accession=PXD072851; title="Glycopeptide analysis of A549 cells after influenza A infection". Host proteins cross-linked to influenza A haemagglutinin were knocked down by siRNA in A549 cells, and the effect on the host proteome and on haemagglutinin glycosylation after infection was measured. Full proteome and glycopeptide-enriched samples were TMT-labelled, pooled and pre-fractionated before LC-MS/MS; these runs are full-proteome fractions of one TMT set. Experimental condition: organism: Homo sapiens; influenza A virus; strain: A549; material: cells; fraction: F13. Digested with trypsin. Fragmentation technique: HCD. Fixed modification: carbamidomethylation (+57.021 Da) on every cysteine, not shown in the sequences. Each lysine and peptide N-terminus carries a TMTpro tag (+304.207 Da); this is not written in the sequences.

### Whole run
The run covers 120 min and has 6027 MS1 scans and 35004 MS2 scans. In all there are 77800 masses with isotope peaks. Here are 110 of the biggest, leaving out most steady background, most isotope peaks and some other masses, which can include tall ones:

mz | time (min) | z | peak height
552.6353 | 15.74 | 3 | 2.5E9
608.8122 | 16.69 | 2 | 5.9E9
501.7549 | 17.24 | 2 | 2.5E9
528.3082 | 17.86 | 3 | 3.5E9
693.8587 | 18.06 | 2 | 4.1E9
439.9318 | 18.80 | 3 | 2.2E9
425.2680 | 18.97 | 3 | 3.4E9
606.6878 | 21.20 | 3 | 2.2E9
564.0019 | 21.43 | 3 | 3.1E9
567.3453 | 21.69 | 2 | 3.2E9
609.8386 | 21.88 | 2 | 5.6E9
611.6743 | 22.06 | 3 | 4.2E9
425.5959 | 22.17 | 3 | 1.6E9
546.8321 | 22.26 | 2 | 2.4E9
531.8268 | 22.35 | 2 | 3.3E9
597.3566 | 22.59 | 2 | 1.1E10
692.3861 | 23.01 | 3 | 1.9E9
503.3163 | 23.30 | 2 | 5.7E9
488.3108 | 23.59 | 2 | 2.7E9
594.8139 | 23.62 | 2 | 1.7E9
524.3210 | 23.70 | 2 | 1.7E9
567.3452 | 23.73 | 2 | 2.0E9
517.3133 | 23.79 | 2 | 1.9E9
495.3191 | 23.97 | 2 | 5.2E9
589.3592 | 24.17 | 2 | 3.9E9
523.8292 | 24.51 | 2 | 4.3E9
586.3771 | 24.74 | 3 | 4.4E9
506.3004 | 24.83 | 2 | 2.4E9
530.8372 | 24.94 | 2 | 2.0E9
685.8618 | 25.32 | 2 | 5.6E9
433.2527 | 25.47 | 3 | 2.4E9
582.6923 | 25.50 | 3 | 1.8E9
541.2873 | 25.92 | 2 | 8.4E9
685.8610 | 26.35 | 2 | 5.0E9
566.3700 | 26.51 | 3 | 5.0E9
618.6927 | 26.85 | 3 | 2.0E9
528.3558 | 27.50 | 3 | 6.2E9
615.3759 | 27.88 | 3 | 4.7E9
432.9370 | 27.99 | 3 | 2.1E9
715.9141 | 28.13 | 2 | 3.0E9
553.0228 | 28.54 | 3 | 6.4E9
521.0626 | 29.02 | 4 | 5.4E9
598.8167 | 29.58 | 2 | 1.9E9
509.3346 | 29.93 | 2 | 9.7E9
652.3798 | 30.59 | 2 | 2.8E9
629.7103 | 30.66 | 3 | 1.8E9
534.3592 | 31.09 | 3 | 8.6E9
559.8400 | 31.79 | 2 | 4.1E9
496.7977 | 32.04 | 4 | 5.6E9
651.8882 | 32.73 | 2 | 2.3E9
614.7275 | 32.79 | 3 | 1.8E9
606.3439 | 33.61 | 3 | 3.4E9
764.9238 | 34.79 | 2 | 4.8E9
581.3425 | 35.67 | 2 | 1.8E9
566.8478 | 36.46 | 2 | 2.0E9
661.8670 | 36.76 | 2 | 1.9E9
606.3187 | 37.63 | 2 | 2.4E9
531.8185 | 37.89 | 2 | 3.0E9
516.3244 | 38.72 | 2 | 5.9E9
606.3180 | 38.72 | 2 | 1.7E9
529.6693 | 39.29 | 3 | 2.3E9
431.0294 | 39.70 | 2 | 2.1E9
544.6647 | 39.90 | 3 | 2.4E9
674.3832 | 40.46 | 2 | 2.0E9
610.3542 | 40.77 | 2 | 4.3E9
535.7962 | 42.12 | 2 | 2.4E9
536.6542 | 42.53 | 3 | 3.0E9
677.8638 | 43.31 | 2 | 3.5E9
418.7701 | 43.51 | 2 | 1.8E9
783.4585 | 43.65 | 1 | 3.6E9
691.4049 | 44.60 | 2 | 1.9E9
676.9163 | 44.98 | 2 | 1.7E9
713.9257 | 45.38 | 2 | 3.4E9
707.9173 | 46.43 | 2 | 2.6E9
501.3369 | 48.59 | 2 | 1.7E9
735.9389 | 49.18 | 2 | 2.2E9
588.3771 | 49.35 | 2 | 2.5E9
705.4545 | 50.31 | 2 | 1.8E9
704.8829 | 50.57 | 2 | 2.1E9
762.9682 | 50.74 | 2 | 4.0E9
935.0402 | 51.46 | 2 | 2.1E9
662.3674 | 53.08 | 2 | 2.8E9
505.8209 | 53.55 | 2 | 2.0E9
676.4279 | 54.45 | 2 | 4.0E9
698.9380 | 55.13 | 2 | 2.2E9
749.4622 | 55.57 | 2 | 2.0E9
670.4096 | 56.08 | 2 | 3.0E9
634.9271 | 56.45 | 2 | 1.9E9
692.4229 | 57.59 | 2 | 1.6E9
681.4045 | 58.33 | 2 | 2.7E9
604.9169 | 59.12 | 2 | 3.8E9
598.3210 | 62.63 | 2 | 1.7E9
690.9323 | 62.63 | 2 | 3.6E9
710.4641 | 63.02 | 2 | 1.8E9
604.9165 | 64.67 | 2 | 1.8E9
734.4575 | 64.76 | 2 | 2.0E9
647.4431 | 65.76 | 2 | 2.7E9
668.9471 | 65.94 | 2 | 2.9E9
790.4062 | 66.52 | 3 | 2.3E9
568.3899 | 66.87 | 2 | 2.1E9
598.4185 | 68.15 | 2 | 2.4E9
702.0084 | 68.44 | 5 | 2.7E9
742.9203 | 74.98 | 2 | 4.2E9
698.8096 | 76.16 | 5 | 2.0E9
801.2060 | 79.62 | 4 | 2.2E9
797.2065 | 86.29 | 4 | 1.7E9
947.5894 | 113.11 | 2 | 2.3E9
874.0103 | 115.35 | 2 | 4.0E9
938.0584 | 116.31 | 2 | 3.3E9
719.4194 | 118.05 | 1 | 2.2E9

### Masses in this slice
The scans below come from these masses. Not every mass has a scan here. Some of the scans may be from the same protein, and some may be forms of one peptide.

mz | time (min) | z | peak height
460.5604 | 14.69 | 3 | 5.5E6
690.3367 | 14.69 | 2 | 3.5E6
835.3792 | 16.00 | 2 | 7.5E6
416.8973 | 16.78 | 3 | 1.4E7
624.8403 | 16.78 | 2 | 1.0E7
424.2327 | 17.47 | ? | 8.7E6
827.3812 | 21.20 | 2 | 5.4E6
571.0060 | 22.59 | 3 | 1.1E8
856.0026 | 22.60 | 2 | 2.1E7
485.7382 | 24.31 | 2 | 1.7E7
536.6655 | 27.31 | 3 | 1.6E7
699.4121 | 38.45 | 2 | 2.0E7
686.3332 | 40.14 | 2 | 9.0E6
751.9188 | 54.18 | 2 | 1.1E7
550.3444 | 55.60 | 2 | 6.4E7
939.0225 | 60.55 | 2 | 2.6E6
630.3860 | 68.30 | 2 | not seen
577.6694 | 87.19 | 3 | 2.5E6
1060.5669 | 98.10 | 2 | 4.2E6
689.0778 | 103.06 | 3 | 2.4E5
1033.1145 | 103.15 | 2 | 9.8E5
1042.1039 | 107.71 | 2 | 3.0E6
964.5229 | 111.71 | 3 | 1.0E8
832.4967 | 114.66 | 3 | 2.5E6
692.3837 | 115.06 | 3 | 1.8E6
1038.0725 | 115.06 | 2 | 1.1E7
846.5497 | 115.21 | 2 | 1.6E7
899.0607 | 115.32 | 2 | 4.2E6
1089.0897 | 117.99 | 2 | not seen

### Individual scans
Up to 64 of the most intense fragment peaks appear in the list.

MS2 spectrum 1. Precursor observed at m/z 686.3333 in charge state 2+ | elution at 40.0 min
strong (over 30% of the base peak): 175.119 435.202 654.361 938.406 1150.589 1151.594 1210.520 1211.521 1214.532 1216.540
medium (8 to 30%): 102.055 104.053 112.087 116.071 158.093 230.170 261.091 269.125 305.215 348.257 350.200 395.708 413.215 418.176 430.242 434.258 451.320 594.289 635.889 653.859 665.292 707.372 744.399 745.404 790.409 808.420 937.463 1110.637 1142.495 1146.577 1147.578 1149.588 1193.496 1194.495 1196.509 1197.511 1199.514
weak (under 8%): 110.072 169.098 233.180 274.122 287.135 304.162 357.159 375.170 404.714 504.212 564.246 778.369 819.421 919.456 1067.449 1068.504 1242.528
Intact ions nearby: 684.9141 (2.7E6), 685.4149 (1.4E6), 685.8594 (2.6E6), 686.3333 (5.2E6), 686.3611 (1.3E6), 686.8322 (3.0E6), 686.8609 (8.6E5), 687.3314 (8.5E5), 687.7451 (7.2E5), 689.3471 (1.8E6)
Ion assignments:
- 102.06: imm. E
- 104.05: imm. M
- 112.09: imm. R-17
- 158.09: y1-17
- 175.12: y1
- 287.14: y2-17
- 304.16: y2
- 305.22: tag ion
- 357.16: int. CLT-18
- 375.17: int. CLT
- 418.18: y3-17
- 434.26: b1
- 435.20: y3
- 504.21: int. CLTE
- 564.25: y4
- 594.29: b2
- 665.29: y5
- 707.37: b3
- 790.41: b4-18
- 808.42: b4
- 919.46: b5-18
- 937.46: b5
- 938.41: y7
- 1068.50: b6
Best candidate: ECLTEMER
Confidence: 0.99
Source protein: Glucose-induced degradation protein 8 homolog (GID8, Q9NWU2)

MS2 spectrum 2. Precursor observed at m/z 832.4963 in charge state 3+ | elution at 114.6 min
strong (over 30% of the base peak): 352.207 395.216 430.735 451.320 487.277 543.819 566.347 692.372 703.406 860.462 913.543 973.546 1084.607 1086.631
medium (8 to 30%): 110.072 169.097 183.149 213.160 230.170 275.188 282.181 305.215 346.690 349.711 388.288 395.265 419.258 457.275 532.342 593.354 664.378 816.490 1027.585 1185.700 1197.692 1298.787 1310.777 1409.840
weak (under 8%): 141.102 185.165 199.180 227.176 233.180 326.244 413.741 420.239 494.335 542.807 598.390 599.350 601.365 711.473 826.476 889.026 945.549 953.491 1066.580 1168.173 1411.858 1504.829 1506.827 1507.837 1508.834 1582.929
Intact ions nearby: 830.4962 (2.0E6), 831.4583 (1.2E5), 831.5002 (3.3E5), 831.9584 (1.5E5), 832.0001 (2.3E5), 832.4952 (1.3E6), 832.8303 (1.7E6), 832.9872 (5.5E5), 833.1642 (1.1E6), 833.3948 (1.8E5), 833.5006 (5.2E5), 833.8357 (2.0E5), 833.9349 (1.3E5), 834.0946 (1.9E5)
Ion assignments:
- 110.07: imm. H
- 141.10: int. PA-28
- 169.10: int. PA
- 185.17: int. IV-28
- 199.18: int. LI-28
- 213.16: int. IV
- 227.18: int. LI
- 282.18: int. PAL
- 305.22: tag ion
- 326.24: int. LIV
- 352.21: y3^2+
- 395.27: int. PALI
- 419.26: b1
- 451.32: y1
- 457.28: y5^2+
- 494.34: int. PALIV
- 532.34: b2
- 542.81: y7^2+
- 566.35: y2
- 599.35: y8^2+
- 664.38: a3
- 692.37: b3
- 703.41: y3
- 816.49: y4
- 860.46: b5
- 913.54: y5
- 945.55: a6
- 973.55: b6
- 1027.59: y6
- 1084.61: y7
- 1086.63: b7
- 1185.70: b8
- 1197.69: y8
- 1298.79: b9
- 1310.78: y9
- 1409.84: y10
- 1411.86: b10
- 1582.93: b12
Best candidate: NLCPALIVILGNPIHDK
Confidence: 0.99
Source protein: Brefeldin A-inhibited guanine nucleotide-exchange protein 3 (ARFGEF3, Q5TH69)

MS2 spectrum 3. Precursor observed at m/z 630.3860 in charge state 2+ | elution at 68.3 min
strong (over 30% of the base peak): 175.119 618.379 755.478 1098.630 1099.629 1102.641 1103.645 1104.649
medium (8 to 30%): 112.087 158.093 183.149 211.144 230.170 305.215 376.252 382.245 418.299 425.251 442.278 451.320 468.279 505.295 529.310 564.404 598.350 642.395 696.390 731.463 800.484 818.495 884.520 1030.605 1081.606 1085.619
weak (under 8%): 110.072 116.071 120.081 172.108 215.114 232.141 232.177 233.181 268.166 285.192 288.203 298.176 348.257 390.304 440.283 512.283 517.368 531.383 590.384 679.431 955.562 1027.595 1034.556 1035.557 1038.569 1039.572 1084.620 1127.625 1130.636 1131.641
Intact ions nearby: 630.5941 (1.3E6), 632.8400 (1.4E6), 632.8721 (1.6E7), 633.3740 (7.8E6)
Ion assignments:
- 112.09: imm. R-17
- 158.09: y1-17
- 175.12: y1
- 215.11: y2-17
- 232.14: y2
- 268.17: int. PLG
- 298.18: int. LSP
- 305.22: tag ion
- 348.26: a1
- 376.25: b1
- 425.25: y4-17
- 442.28: y4
- 505.30: b2
- 512.28: y5-17
- 529.31: y5
- 590.38: a3
- 618.38: b3
- 642.40: y6
- 731.46: b4
- 755.48: y7
- 800.48: b5-18
- 818.50: b5
- 884.52: y8
Best candidate: AEILSPLGR
Confidence: 0.99
Source protein: Tetratricopeptide repeat protein 13 (TTC13, Q8NBP0)

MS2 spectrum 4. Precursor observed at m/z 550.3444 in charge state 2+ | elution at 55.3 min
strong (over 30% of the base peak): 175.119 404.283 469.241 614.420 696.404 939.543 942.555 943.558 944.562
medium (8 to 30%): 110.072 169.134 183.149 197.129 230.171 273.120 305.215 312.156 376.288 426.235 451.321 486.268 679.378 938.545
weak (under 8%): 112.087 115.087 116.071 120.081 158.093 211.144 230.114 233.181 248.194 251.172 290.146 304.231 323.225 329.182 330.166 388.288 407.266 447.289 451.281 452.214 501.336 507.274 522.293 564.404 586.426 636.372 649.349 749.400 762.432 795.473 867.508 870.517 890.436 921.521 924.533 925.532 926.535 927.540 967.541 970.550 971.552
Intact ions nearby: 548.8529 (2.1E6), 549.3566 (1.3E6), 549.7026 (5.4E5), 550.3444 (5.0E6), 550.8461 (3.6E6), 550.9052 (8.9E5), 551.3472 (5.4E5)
Ion assignments:
- 112.09: imm. R-17
- 158.09: y1-17
- 169.13: int. PV-28
- 175.12: y1
- 183.15: int. PI-28
- 197.13: int. PV
- 211.14: int. PI
- 273.12: y2-17
- 290.15: y2
- 305.22: tag ion
- 312.16: int. PVD
- 376.29: a1
- 404.28: b1
- 407.27: int. PIPV
- 469.24: y4-17
- 486.27: y4
- 501.34: b2
- 522.29: int. PIPVD
- 586.43: a3
- 614.42: b3
- 679.38: y6-17
- 696.40: y6
Best candidate: VPIPVDR
Confidence: 0.98
Source protein: Glycerol-3-phosphate dehydrogenase, mitochondrial (GPD2, P43304)

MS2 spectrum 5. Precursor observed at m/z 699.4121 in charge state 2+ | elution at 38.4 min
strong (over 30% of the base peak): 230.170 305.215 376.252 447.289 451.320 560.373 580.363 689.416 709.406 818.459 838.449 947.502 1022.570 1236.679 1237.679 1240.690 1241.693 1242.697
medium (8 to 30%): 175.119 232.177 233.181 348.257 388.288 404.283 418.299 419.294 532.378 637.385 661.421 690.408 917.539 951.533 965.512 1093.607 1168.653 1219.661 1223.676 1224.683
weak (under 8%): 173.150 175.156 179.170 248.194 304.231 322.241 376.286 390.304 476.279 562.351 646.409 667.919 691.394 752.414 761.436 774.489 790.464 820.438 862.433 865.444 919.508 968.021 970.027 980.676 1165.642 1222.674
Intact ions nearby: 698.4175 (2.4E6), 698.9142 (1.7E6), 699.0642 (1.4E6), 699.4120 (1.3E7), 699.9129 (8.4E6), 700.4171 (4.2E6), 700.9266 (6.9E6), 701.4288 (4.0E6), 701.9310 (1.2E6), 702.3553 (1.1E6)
Ion assignments:
- 305.22: tag ion
- 348.26: a1
- 376.25: b1
- 419.29: a2
- 447.29: b2
- 451.32: y1
- 532.38: a3
- 560.37: b3
- 562.35: y2-18
- 580.36: y2
- 661.42: a4
- 689.42: b4
- 690.41: prec-18^2+
- 691.39: y3-18
- 709.41: y3
- 790.46: a5
- 818.46: b5
- 820.44: y4-18
- 838.45: y4
- 919.51: a6
- 947.50: b6
- 951.53: y5
- 1022.57: y6
Best candidate: AALEEEK
Confidence: 0.99
Source protein: NF-X1-type zinc finger protein NFXL1 (NFXL1, Q6ZNB6)

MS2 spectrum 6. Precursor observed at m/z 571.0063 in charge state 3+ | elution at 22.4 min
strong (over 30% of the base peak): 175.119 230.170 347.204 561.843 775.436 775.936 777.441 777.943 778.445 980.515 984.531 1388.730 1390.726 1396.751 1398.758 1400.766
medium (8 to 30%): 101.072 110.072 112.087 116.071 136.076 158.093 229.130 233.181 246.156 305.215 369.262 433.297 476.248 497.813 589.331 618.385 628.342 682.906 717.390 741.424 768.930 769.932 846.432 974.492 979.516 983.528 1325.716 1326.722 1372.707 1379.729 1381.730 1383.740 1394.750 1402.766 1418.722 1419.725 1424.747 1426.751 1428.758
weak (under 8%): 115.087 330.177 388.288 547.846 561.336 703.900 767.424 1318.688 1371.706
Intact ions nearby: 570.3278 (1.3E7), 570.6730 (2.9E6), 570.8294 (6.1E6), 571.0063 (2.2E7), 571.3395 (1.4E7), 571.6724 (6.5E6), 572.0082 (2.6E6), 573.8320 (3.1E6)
Ion assignments:
- 101.07: imm. Q
- 112.09: imm. R-17
- 158.09: y1-17
- 175.12: y1
- 229.13: y2-17
- 246.16: y2
- 305.22: tag ion
- 330.18: y3-17
- 347.20: y3
- 369.26: b1^2+
- 476.25: y4
- 497.81: b3^2+
- 561.84: b4^2+
- 589.33: y5
- 618.39: b5^2+
- 682.91: b6^2+
- 717.39: y6
- 846.43: y7
- 974.49: y8
Best candidate: KQEQLETAR
Confidence: 0.99
Source protein: Glycerol-3-phosphate dehydrogenase, mitochondrial (GPD2, P43304)

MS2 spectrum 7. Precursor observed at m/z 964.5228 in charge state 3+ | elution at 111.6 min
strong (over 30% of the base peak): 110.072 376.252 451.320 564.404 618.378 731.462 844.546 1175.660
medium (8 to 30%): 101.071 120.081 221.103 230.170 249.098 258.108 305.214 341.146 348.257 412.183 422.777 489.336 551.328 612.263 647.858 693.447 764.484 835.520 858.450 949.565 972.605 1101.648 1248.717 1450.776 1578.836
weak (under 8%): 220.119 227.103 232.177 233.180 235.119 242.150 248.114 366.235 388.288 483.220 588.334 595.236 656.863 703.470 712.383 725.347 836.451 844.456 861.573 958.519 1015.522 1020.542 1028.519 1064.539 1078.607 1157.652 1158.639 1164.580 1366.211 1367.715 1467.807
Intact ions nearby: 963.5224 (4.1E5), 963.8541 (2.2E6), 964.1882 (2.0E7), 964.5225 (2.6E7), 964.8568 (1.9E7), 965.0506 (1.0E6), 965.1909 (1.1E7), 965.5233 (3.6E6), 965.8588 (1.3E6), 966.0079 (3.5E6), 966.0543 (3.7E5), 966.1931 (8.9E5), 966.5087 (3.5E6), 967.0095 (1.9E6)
Ion assignments: none
Best candidate: unknown

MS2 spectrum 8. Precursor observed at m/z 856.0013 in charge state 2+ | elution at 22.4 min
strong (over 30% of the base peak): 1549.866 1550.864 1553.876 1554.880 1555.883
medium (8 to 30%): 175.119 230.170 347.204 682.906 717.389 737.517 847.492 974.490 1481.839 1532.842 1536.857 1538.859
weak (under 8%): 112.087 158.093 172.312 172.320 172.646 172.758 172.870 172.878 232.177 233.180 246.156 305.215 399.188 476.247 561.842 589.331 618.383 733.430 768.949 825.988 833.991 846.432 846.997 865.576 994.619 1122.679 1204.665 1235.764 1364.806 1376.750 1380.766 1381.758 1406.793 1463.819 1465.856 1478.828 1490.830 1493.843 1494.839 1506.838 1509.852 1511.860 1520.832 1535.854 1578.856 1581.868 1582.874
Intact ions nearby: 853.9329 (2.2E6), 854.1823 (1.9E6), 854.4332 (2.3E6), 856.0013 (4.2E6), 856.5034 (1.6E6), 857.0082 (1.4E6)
The same neutral mass as scan 6, at another charge and at about the same time. Shared peaks include scan 6's y1, y2, y3, y4, y5, y6, y7 and y8.
Ion assignments:
- 112.09: imm. R-17
- 158.09: y1-17
- 175.12: y1
- 246.16: y2
- 305.22: tag ion
- 347.20: y3
- 476.25: y4
- 561.84: b4^2+
- 589.33: y5
- 618.38: b5^2+
- 682.91: b6^2+
- 717.39: y6
- 733.43: b7^2+
- 737.52: b1
- 768.95: b8^2+
- 846.43: y7
- 847.00: prec-18^2+
- 847.49: prec-17^2+
- 865.58: b2
- 974.49: y8
- 994.62: b3
- 1122.68: b4
- 1235.76: b5
- 1364.81: b6
- 1465.86: b7
Best candidate: KQEQLETAR
Confidence: 0.99
Source protein: Glycerol-3-phosphate dehydrogenase, mitochondrial (GPD2, P43304)

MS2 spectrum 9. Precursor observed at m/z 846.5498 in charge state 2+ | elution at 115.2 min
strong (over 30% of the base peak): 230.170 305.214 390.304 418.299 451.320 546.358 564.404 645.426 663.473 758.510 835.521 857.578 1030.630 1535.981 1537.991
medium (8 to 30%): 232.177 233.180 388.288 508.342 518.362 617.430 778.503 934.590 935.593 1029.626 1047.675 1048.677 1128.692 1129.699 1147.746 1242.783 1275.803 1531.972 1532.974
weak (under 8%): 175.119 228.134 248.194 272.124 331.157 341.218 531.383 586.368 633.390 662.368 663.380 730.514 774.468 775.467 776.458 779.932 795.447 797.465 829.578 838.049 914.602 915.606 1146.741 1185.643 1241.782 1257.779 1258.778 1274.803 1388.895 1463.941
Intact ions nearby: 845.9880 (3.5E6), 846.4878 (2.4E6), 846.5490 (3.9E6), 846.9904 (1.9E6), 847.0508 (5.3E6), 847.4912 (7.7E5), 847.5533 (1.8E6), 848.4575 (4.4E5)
Ion assignments:
- 228.13: int. QV
- 272.12: int. VGD
- 305.21: tag ion
- 341.22: int. QVL
- 390.30: a1
- 418.30: b1
- 451.32: y1
- 518.36: a2
- 546.36: b2
- 564.40: y2
- 617.43: a3
- 645.43: b3
- 663.47: y3
- 730.51: a4
- 758.51: b4
- 778.50: y4
- 829.58: a5
- 835.52: y5
- 857.58: b5
- 914.60: b6
- 934.59: y6
- 935.59: y6 13C
- 1029.63: b7
- 1047.68: y7
- 1128.69: b8
- 1146.74: y8
- 1241.78: b9
- 1257.78: y9-17
- 1258.78: y9-17 13C
- 1274.80: y9
Best candidate: LQVLVGDVLK
Confidence: 0.99
Source protein: Dimethyladenosine transferase (DIMT1, Q9UNQ2)

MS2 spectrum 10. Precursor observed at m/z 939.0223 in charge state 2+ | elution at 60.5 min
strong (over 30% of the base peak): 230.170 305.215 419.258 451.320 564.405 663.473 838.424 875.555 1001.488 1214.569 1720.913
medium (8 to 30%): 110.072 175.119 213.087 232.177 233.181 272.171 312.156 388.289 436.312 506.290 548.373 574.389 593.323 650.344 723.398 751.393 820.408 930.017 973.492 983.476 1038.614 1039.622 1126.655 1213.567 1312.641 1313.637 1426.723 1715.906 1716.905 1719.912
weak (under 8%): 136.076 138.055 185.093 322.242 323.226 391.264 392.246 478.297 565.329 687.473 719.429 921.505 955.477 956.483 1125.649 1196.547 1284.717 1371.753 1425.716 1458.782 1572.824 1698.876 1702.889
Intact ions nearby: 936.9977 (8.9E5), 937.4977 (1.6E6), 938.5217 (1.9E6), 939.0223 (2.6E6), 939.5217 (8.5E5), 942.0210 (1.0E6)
Ion assignments: none
Best candidate: none found

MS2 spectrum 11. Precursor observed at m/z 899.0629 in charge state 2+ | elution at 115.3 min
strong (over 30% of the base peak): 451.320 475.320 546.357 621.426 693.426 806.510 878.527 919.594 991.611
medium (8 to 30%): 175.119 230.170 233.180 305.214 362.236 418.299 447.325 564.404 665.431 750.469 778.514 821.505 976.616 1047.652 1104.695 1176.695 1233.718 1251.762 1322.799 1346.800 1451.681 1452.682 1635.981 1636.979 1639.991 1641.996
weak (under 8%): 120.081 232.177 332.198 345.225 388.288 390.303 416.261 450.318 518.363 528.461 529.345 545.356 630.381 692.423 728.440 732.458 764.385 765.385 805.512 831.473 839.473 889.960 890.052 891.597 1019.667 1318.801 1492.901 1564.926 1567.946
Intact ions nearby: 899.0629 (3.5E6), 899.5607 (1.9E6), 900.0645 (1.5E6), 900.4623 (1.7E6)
Ion assignments:
- 120.08: imm. F
- 305.21: tag ion
- 332.20: int. LAF
- 362.24: b1
- 447.33: a2
- 451.32: y1
- 475.32: b2
- 518.36: a3
- 546.36: b3
- 564.40: y2
- 621.43: y3
- 665.43: a4
- 693.43: b4
- 732.46: y4-18
- 750.47: y4
- 778.51: a5
- 806.51: b5
- 821.51: y5
- 878.53: y6
- 890.05: prec-18^2+
- 891.60: a6
- 919.59: b6
- 976.62: b7
- 991.61: y7
- 1047.65: b8
- 1104.70: y8
- 1176.70: b9
- 1233.72: b10
- 1251.76: y9
- 1318.80: a11
- 1322.80: y10
- 1346.80: b11
Best candidate: GLAFILGAEGIK
Confidence: 0.99
Source protein: Brefeldin A-inhibited guanine nucleotide-exchange protein 3 (ARFGEF3, Q5TH69)

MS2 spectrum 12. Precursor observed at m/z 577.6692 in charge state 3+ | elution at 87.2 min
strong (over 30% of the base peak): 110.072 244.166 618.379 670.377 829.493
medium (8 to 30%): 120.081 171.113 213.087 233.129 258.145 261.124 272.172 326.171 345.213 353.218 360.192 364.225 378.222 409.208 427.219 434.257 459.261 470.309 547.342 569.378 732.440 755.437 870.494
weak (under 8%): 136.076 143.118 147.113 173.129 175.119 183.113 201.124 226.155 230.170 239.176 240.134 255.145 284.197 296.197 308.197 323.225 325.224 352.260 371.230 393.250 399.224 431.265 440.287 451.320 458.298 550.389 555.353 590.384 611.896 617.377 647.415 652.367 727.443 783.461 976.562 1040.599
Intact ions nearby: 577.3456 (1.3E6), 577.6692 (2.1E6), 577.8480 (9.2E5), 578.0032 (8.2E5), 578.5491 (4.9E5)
Ion assignments:
- 110.07: imm. H
- 120.08: imm. F
- 136.08: imm. Y
- 175.12: y1
- 233.13: int. PY-28
- 255.15: y2-17
- 261.12: int. PY
- 272.17: y2
- 296.20: int. VVP
- 360.19: int. PYV
- 378.22: b4^2+
- 434.26: b1
- 459.26: int. PYVV
- 470.31: y4
- 547.34: b2
- 569.38: y5
- 590.38: a3
- 618.38: b3
- 727.44: a4
- 732.44: y6
- 755.44: b4
- 829.49: y7
- 976.56: y8
Best candidate: ELAHFPYVVVPR
Confidence: 0.99
Source protein: Uncharacterized aarF domain-containing protein kinase 5 (ADCK5, Q3MIX3)

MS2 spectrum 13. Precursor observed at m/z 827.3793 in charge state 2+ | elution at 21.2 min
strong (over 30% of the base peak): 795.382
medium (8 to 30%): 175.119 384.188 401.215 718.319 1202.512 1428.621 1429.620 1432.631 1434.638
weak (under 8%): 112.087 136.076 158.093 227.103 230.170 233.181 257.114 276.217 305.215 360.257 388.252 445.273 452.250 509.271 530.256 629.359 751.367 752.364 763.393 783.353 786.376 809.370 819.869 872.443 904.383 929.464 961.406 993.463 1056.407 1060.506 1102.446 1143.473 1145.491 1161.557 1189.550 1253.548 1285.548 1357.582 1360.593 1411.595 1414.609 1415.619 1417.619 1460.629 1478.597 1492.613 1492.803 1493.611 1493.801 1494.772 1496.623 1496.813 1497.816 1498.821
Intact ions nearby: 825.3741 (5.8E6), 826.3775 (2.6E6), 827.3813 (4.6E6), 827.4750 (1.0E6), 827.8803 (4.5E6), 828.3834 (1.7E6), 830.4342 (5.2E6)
Ion assignments:
- 112.09: imm. R-17
- 158.09: y1-17
- 175.12: y1
- 305.22: tag ion
- 384.19: y3-17
- 401.22: y3
- 445.27: b2-64
- 452.25: b1
- 509.27: b2
- 530.26: y4
- 629.36: b4-64
- 718.32: y6
- 795.38: prec-64^2+
- 872.44: b7-64
- 904.38: y8
- 929.46: b8-64
- 961.41: y9
- 993.46: b8
- 1060.51: b9-64
- 1145.49: y11
- 1189.55: b10-64
- 1202.51: y12
- 1253.55: b10
Best candidate: M[+15.9949]GPSGGEGMEPER
Confidence: 0.99
Source protein: LIM and SH3 domain protein 1 (LASP1, Q14847)

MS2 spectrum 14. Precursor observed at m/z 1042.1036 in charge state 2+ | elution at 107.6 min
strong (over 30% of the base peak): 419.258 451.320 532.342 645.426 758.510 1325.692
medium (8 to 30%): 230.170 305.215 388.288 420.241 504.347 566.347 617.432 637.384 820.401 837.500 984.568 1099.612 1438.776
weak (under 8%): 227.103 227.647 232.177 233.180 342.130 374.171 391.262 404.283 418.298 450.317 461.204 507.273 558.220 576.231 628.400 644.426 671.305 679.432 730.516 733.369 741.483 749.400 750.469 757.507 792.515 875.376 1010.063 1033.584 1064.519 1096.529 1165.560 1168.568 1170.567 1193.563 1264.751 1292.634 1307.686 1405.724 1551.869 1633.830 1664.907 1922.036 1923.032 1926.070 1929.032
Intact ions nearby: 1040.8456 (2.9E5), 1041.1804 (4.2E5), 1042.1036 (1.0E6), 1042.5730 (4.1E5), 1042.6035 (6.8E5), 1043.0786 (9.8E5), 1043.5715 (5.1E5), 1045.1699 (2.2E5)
Ion assignments:
- 227.10: int. PE
- 305.22: tag ion
- 342.13: int. PED
- 391.26: a1
- 419.26: b1
- 451.32: y1
- 504.35: a2
- 532.34: b2
- 566.35: y2
- 576.23: int. PEDFS
- 617.43: a3
- 628.40: b3-17
- 637.38: y3
- 645.43: b3
- 730.52: a4
- 741.48: b4-17
- 750.47: y4
- 758.51: b4
- 837.50: y5
- 984.57: y6
- 1033.58: prec-17^2+
- 1307.69: y9-18
- 1325.69: y9
- 1438.78: y10
- 1551.87: y11
Best candidate: NIIIPEDFSIADK
Confidence: 0.99
Source protein: Dimethyladenosine transferase (DIMT1, Q9UNQ2)

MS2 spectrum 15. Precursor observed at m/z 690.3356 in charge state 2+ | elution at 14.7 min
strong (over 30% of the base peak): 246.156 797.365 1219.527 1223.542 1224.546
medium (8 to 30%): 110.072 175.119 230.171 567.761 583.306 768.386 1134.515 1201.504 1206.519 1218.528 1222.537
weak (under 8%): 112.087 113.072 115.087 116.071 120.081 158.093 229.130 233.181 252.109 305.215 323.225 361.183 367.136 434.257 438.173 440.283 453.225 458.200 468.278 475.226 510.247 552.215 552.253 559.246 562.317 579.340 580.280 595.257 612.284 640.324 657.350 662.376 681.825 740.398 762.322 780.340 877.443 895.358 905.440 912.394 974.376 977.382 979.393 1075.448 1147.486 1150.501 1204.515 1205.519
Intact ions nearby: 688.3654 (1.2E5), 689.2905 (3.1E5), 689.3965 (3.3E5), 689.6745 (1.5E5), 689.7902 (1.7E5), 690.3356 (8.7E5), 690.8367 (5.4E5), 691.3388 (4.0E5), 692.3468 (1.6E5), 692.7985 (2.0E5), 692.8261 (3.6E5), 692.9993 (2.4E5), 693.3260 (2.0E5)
Ion assignments:
- 110.07: imm. H
- 112.09: imm. R-17
- 158.09: y1-17
- 175.12: y1
- 229.13: y2-17
- 246.16: y2
- 252.11: int. HN
- 305.22: tag ion
- 361.18: y3
- 367.14: int. HND
- 438.17: int. DGQH
- 440.28: a1
- 453.23: b5^2+
- 458.20: y4-17
- 468.28: b1
- 475.23: y4
- 510.25: b6^2+
- 559.25: b7-17^2+
- 567.76: b7^2+
- 583.31: b2
- 595.26: y5-17
- 612.28: y5
- 640.32: b3
- 681.83: prec-17^2+
- 768.39: b4
- 780.34: y7-17
- 797.37: y7
- 895.36: y8-17
- 905.44: b5
- 912.39: y8
- 1134.52: b7
Best candidate: YDGQHNDAR
Confidence: 0.99
Source protein: Glycerol-3-phosphate dehydrogenase, mitochondrial (GPD2, P43304)

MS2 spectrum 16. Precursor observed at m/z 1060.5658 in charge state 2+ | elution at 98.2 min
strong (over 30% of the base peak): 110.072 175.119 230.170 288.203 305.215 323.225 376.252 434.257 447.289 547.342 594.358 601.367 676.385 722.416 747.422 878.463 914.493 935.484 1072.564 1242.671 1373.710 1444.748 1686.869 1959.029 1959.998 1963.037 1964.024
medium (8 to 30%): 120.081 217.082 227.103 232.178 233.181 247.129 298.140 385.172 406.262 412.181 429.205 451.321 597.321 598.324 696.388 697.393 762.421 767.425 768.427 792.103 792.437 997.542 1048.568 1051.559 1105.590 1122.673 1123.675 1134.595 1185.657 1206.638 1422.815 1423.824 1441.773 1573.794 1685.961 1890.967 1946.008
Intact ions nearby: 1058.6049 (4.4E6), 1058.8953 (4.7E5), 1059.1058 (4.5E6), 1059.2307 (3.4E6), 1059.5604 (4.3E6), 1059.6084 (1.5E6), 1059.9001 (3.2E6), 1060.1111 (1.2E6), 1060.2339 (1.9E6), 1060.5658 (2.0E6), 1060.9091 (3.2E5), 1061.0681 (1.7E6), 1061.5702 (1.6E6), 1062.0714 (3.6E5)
Ion assignments:
- 175.12: y1
- 217.08: int. SE
- 288.20: y2
- 305.22: tag ion
- 385.17: int. PSEA
- 406.26: a1
- 434.26: b1
- 547.34: b2
- 601.37: y5
- 676.39: b3
- 747.42: b4
- 878.46: b5
- 914.49: y8
- 935.48: b6
- 1048.57: b7
- 1051.56: prec-18^2+
- 1072.56: y10
- 1105.59: b8
- 1185.66: y11
- 1206.64: b9
- 1242.67: y12
- 1373.71: y13
- 1444.75: y14
- 1573.79: y15
- 1686.87: y16
- 1946.01: b16
Best candidate: ELEAMGLGTPSEAIEIR
Confidence: 0.99
Source protein: a variant or close relative of Transforming acidic coiled-coil-containing protein 2 (TACC2, O95359)

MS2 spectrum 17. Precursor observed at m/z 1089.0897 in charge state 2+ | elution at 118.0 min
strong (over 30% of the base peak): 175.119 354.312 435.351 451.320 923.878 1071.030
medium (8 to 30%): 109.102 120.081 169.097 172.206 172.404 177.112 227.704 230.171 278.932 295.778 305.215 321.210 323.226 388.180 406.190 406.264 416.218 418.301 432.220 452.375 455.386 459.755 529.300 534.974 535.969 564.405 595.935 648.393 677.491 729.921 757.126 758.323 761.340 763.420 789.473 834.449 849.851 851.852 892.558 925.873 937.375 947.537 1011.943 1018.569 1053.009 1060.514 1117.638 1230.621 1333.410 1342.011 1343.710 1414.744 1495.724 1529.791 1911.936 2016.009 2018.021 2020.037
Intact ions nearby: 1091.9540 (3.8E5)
Ion assignments:
- 175.12: y1
- 305.22: tag ion
- 406.26: b1
- 432.22: y4
- 648.39: b3
- 761.34: y7
- 763.42: b4
- 834.45: b5
- 947.54: b6
- 1018.57: b7
- 1060.51: y10
- 1117.64: b8
- 1230.62: y12
- 1343.71: y13
- 1414.74: y14
- 1529.79: y15
Best candidate: TIEDAIAVLSVAEEAADR
Confidence: 0.99
Source protein: Coiled-coil domain-containing protein 124 (CCDC124, Q96CT7)

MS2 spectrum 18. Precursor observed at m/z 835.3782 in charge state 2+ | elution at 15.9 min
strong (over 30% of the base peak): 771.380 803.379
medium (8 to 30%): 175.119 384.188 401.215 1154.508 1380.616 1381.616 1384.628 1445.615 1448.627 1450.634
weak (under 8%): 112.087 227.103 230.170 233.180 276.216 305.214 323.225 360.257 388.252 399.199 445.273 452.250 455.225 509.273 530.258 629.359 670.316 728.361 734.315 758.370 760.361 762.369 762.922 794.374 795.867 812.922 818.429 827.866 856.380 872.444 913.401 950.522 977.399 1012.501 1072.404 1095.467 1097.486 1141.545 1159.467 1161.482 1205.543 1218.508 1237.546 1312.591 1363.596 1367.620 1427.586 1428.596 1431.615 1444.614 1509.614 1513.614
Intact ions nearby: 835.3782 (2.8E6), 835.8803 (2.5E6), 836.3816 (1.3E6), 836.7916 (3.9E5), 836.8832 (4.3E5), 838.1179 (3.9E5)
Against scan 13, the neutral mass is about 16.00 Da heavier. Recurring here: that scan's b1, b2, y1, y3 and y4. Shifted by that mass: that scan's y6 to 734.32, y9 to 977.40, y11 to 1161.48, y12 to 1218.51.
Ion assignments:
- 112.09: imm. R-17
- 175.12: y1
- 305.21: tag ion
- 384.19: y3-17
- 401.22: y3
- 445.27: b2-64
- 452.25: b1
- 509.27: b2
- 530.26: y4
- 629.36: b4-64
- 670.32: y6-64
- 734.32: y6
- 803.38: prec-64^2+
- 856.38: y8-64
- 872.44: b7-64
- 913.40: y9-64
- 977.40: y9
- 1097.49: y11-64
- 1154.51: y12-64
- 1161.48: y11
- 1205.54: b10-64
- 1218.51: y12
Best candidate: M[+15.9949]GPSGGEGM[+15.9949]EPER
Confidence: 0.90
Source protein: LIM and SH3 domain protein 1 (LASP1, Q14847)

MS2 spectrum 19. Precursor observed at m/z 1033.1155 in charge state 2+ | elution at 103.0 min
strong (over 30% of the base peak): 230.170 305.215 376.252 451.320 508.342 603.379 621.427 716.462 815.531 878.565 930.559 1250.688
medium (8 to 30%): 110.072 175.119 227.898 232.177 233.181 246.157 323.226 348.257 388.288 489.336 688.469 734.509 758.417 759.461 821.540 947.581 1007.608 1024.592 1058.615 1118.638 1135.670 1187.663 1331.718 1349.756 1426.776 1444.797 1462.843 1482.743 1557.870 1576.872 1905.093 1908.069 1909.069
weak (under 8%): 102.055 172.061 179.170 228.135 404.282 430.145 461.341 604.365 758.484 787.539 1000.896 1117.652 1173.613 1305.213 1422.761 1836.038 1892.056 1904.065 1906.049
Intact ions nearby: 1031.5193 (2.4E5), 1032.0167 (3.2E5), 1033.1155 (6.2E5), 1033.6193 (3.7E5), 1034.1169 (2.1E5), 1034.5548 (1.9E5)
Ion assignments:
- 102.06: imm. E
- 228.14: int. LN
- 305.22: tag ion
- 348.26: a1
- 376.25: b1
- 451.32: y1
- 461.34: a2
- 489.34: b2
- 508.34: y2
- 603.38: b3
- 621.43: y3
- 688.47: a4
- 716.46: b4
- 734.51: y4
- 787.54: a5
- 815.53: b5
- 821.54: y5
- 878.57: y6
- 930.56: b6
- 1007.61: y7
- 1024.59: prec-17^2+
- 1058.62: b7
- 1117.65: y8-18
- 1118.64: y8-17
- 1135.67: y8
- 1187.66: b8
- 1250.69: y9
- 1331.72: b10
- 1349.76: y10
- 1426.78: b11-18
- 1444.80: b11
- 1462.84: y11
- 1557.87: b12
Best candidate: ALNIVDQEGSLLGK
Confidence: 0.99
Source protein: SURP and G-patch domain-containing protein 2 (SUGP2, Q8IX01)

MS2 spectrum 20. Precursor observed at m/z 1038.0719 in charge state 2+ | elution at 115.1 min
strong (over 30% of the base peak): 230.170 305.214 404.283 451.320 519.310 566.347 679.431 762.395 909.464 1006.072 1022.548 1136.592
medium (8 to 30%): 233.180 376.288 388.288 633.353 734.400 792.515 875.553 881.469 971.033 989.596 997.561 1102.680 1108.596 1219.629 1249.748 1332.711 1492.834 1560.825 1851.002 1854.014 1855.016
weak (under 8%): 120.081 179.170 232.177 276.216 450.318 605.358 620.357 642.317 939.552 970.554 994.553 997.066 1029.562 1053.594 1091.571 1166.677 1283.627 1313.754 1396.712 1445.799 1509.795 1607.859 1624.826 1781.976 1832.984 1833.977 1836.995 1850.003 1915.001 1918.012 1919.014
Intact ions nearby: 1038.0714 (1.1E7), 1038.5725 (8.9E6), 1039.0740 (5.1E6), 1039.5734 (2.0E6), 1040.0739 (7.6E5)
Ion assignments:
- 120.08: imm. F
- 305.21: tag ion
- 376.29: a1
- 404.28: b1
- 451.32: y1
- 519.31: b2
- 566.35: y2
- 605.36: a3
- 633.35: b3
- 679.43: y3
- 734.40: a4
- 762.40: b4
- 792.52: y4
- 875.55: y5-64
- 881.47: a5
- 909.46: b5
- 939.55: y5
- 989.60: y6-64
- 994.55: a6
- 1006.07: prec-64^2+
- 1022.55: b6
- 1029.56: prec-17^2+
- 1053.59: y6
- 1102.68: y7-64
- 1108.60: a7
- 1136.59: b7
- 1166.68: y7
- 1219.63: b8-64
- 1249.75: y8-64
- 1283.63: b8
- 1313.75: y8
- 1332.71: b9-64
- 1396.71: b9
- 1445.80: b10-64
- 1492.83: y10-64
- 1509.80: b10
- 1560.83: b11-64
- 1607.86: y11-64
- 1624.83: b11
Best candidate: VDNEFLNM[+15.9949]LLDK
Confidence: 0.99
Source protein: SURP and G-patch domain-containing protein 2 (SUGP2, Q8IX01)

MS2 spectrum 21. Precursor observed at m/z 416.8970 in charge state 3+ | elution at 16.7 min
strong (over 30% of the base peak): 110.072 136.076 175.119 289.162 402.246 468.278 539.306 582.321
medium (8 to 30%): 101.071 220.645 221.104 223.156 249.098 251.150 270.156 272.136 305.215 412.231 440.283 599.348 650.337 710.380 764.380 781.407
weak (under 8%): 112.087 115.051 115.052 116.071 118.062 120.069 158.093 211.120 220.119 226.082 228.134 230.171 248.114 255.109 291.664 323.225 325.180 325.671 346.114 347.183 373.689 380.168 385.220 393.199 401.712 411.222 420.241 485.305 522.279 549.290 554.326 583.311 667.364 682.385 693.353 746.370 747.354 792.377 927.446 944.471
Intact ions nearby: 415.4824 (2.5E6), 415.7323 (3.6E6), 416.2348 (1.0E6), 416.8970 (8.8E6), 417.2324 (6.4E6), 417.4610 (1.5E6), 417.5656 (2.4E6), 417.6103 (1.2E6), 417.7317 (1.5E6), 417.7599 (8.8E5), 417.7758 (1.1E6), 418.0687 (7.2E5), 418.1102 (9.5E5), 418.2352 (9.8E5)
Ion assignments:
- 101.07: imm. Q
- 110.07: imm. H
- 112.09: imm. R-17
- 136.08: imm. Y
- 158.09: y1-17
- 175.12: y1
- 223.16: int. HI-28
- 228.13: int. IN
- 251.15: int. HI
- 270.16: y4^2+
- 272.14: y2-17
- 289.16: y2
- 305.22: tag ion
- 325.67: y5-17^2+
- 380.17: int. NQH
- 385.22: y3-17
- 402.25: y3
- 411.22: prec-17^3+
- 440.28: a1
- 468.28: b1
- 522.28: y4-17
- 539.31: y4
- 554.33: a2
- 582.32: b2
- 650.34: y5-17
- 667.36: y5
- 682.39: a3
- 693.35: b3-17
- 710.38: b3
- 764.38: y6-17
- 781.41: y6
Best candidate: YNQHINR
Confidence: 0.99
Source protein: Solute carrier family 25 member 32 (SLC25A32, Q9H2D1)

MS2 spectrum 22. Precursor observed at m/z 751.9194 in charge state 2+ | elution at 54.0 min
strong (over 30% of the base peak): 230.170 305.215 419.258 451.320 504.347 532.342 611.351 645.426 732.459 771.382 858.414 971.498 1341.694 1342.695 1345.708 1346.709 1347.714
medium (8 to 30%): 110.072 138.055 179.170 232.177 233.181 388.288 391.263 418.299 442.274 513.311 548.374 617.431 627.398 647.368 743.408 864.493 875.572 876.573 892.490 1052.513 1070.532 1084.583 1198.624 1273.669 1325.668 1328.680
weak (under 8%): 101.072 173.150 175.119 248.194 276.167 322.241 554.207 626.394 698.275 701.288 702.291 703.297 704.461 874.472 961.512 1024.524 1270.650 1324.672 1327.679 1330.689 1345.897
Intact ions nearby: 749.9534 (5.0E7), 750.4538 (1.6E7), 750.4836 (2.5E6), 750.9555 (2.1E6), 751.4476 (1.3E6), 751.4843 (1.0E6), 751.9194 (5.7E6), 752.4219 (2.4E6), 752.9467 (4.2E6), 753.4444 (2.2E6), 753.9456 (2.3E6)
Ion assignments:
- 305.22: tag ion
- 391.26: a1
- 419.26: b1
- 451.32: y1
- 504.35: a2
- 532.34: b2
- 611.35: y2
- 617.43: a3
- 645.43: b3
- 704.46: a4
- 732.46: b4
- 743.41: prec-17^2+
- 771.38: y3
- 858.41: y4
- 864.49: a5
- 874.47: b5-18
- 892.49: b5
- 971.50: y5
- 1024.52: a6
- 1052.51: b6
- 1084.58: y6
Best candidate: NLLSCCK
Confidence: 0.75
Next best: NILSCCK (confidence 0.20)
These differ only by I and L, which have the same mass.
Source protein: NF-X1-type zinc finger protein NFXL1 (NFXL1, Q6ZNB6) (or a close relative)

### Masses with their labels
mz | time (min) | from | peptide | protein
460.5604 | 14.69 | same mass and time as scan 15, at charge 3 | YDGQHNDAR | GPD2
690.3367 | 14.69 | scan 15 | YDGQHNDAR | GPD2
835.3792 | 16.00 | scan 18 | M[+15.9949]GPSGGEGM[+15.9949]EPER | LASP1
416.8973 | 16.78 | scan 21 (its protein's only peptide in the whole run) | YNQHINR | SLC25A32 (rests on one peptide)
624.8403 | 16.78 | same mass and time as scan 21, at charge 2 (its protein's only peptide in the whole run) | YNQHINR | SLC25A32 (rests on one peptide)
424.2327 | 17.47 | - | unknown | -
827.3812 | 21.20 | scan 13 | M[+15.9949]GPSGGEGMEPER | LASP1
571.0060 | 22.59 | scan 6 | KQEQLETAR | GPD2
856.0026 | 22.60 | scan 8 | KQEQLETAR | GPD2
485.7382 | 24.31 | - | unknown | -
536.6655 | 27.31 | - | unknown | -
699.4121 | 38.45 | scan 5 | AALEEEK | NFXL1
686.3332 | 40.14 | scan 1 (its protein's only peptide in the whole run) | ECLTEMER | GID8 (rests on one peptide)
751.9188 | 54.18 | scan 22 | NLLSCCK (I or L uncertain) | NFXL1 (or a close relative)
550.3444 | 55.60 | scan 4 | VPIPVDR | GPD2
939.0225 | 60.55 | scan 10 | unknown | -
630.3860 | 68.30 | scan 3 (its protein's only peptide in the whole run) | AEILSPLGR | TTC13 (rests on one peptide)
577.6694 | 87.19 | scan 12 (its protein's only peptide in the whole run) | ELAHFPYVVVPR | ADCK5 (rests on one peptide)
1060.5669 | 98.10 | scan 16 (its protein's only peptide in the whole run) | ELEAMGLGTPSEAIEIR | a variant or close relative of TACC2 (rests on one peptide)
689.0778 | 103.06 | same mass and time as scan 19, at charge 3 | ALNIVDQEGSLLGK | SUGP2
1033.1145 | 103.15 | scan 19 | ALNIVDQEGSLLGK | SUGP2
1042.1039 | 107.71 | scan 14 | NIIIPEDFSIADK | DIMT1
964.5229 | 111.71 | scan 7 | unknown | -
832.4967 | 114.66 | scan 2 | NLCPALIVILGNPIHDK | ARFGEF3
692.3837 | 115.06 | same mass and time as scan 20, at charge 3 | VDNEFLNM[+15.9949]LLDK | SUGP2
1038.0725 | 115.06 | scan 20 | VDNEFLNM[+15.9949]LLDK | SUGP2
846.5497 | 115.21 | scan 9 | LQVLVGDVLK | DIMT1
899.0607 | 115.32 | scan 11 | GLAFILGAEGIK | ARFGEF3
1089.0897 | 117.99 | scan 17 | TIEDAIAVLSVAEEAADR | CCDC124

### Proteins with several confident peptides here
- Scans 2 and 11: 2 peptides of Brefeldin A-inhibited guanine nucleotide-exchange protein 3 (ARFGEF3, Q5TH69). These scans cover residues 259-275 and 890-901 of its 2177 residues.
- Scans 4, 6, 8 and 15: 3 peptides of Glycerol-3-phosphate dehydrogenase, mitochondrial (GPD2, P43304). These scans cover residues 219-227, 588-596 and 716-722 of its 727 residues.
- Scans 5 and 22: 2 peptides of NF-X1-type zinc finger protein NFXL1 (NFXL1, Q6ZNB6). These scans cover residues 760-766 and 844-850 of its 911 residues. 1 of the peptides could also come from a close relative.
- Scans 9 and 14: 2 peptides of Dimethyladenosine transferase (DIMT1, Q9UNQ2). These scans cover residues 107-116 and 263-275 of its 313 residues.
- Scans 19 and 20: 2 peptides of SURP and G-patch domain-containing protein 2 (SUGP2, Q8IX01). These scans cover residues 215-228 and 398-409 of its 1082 residues.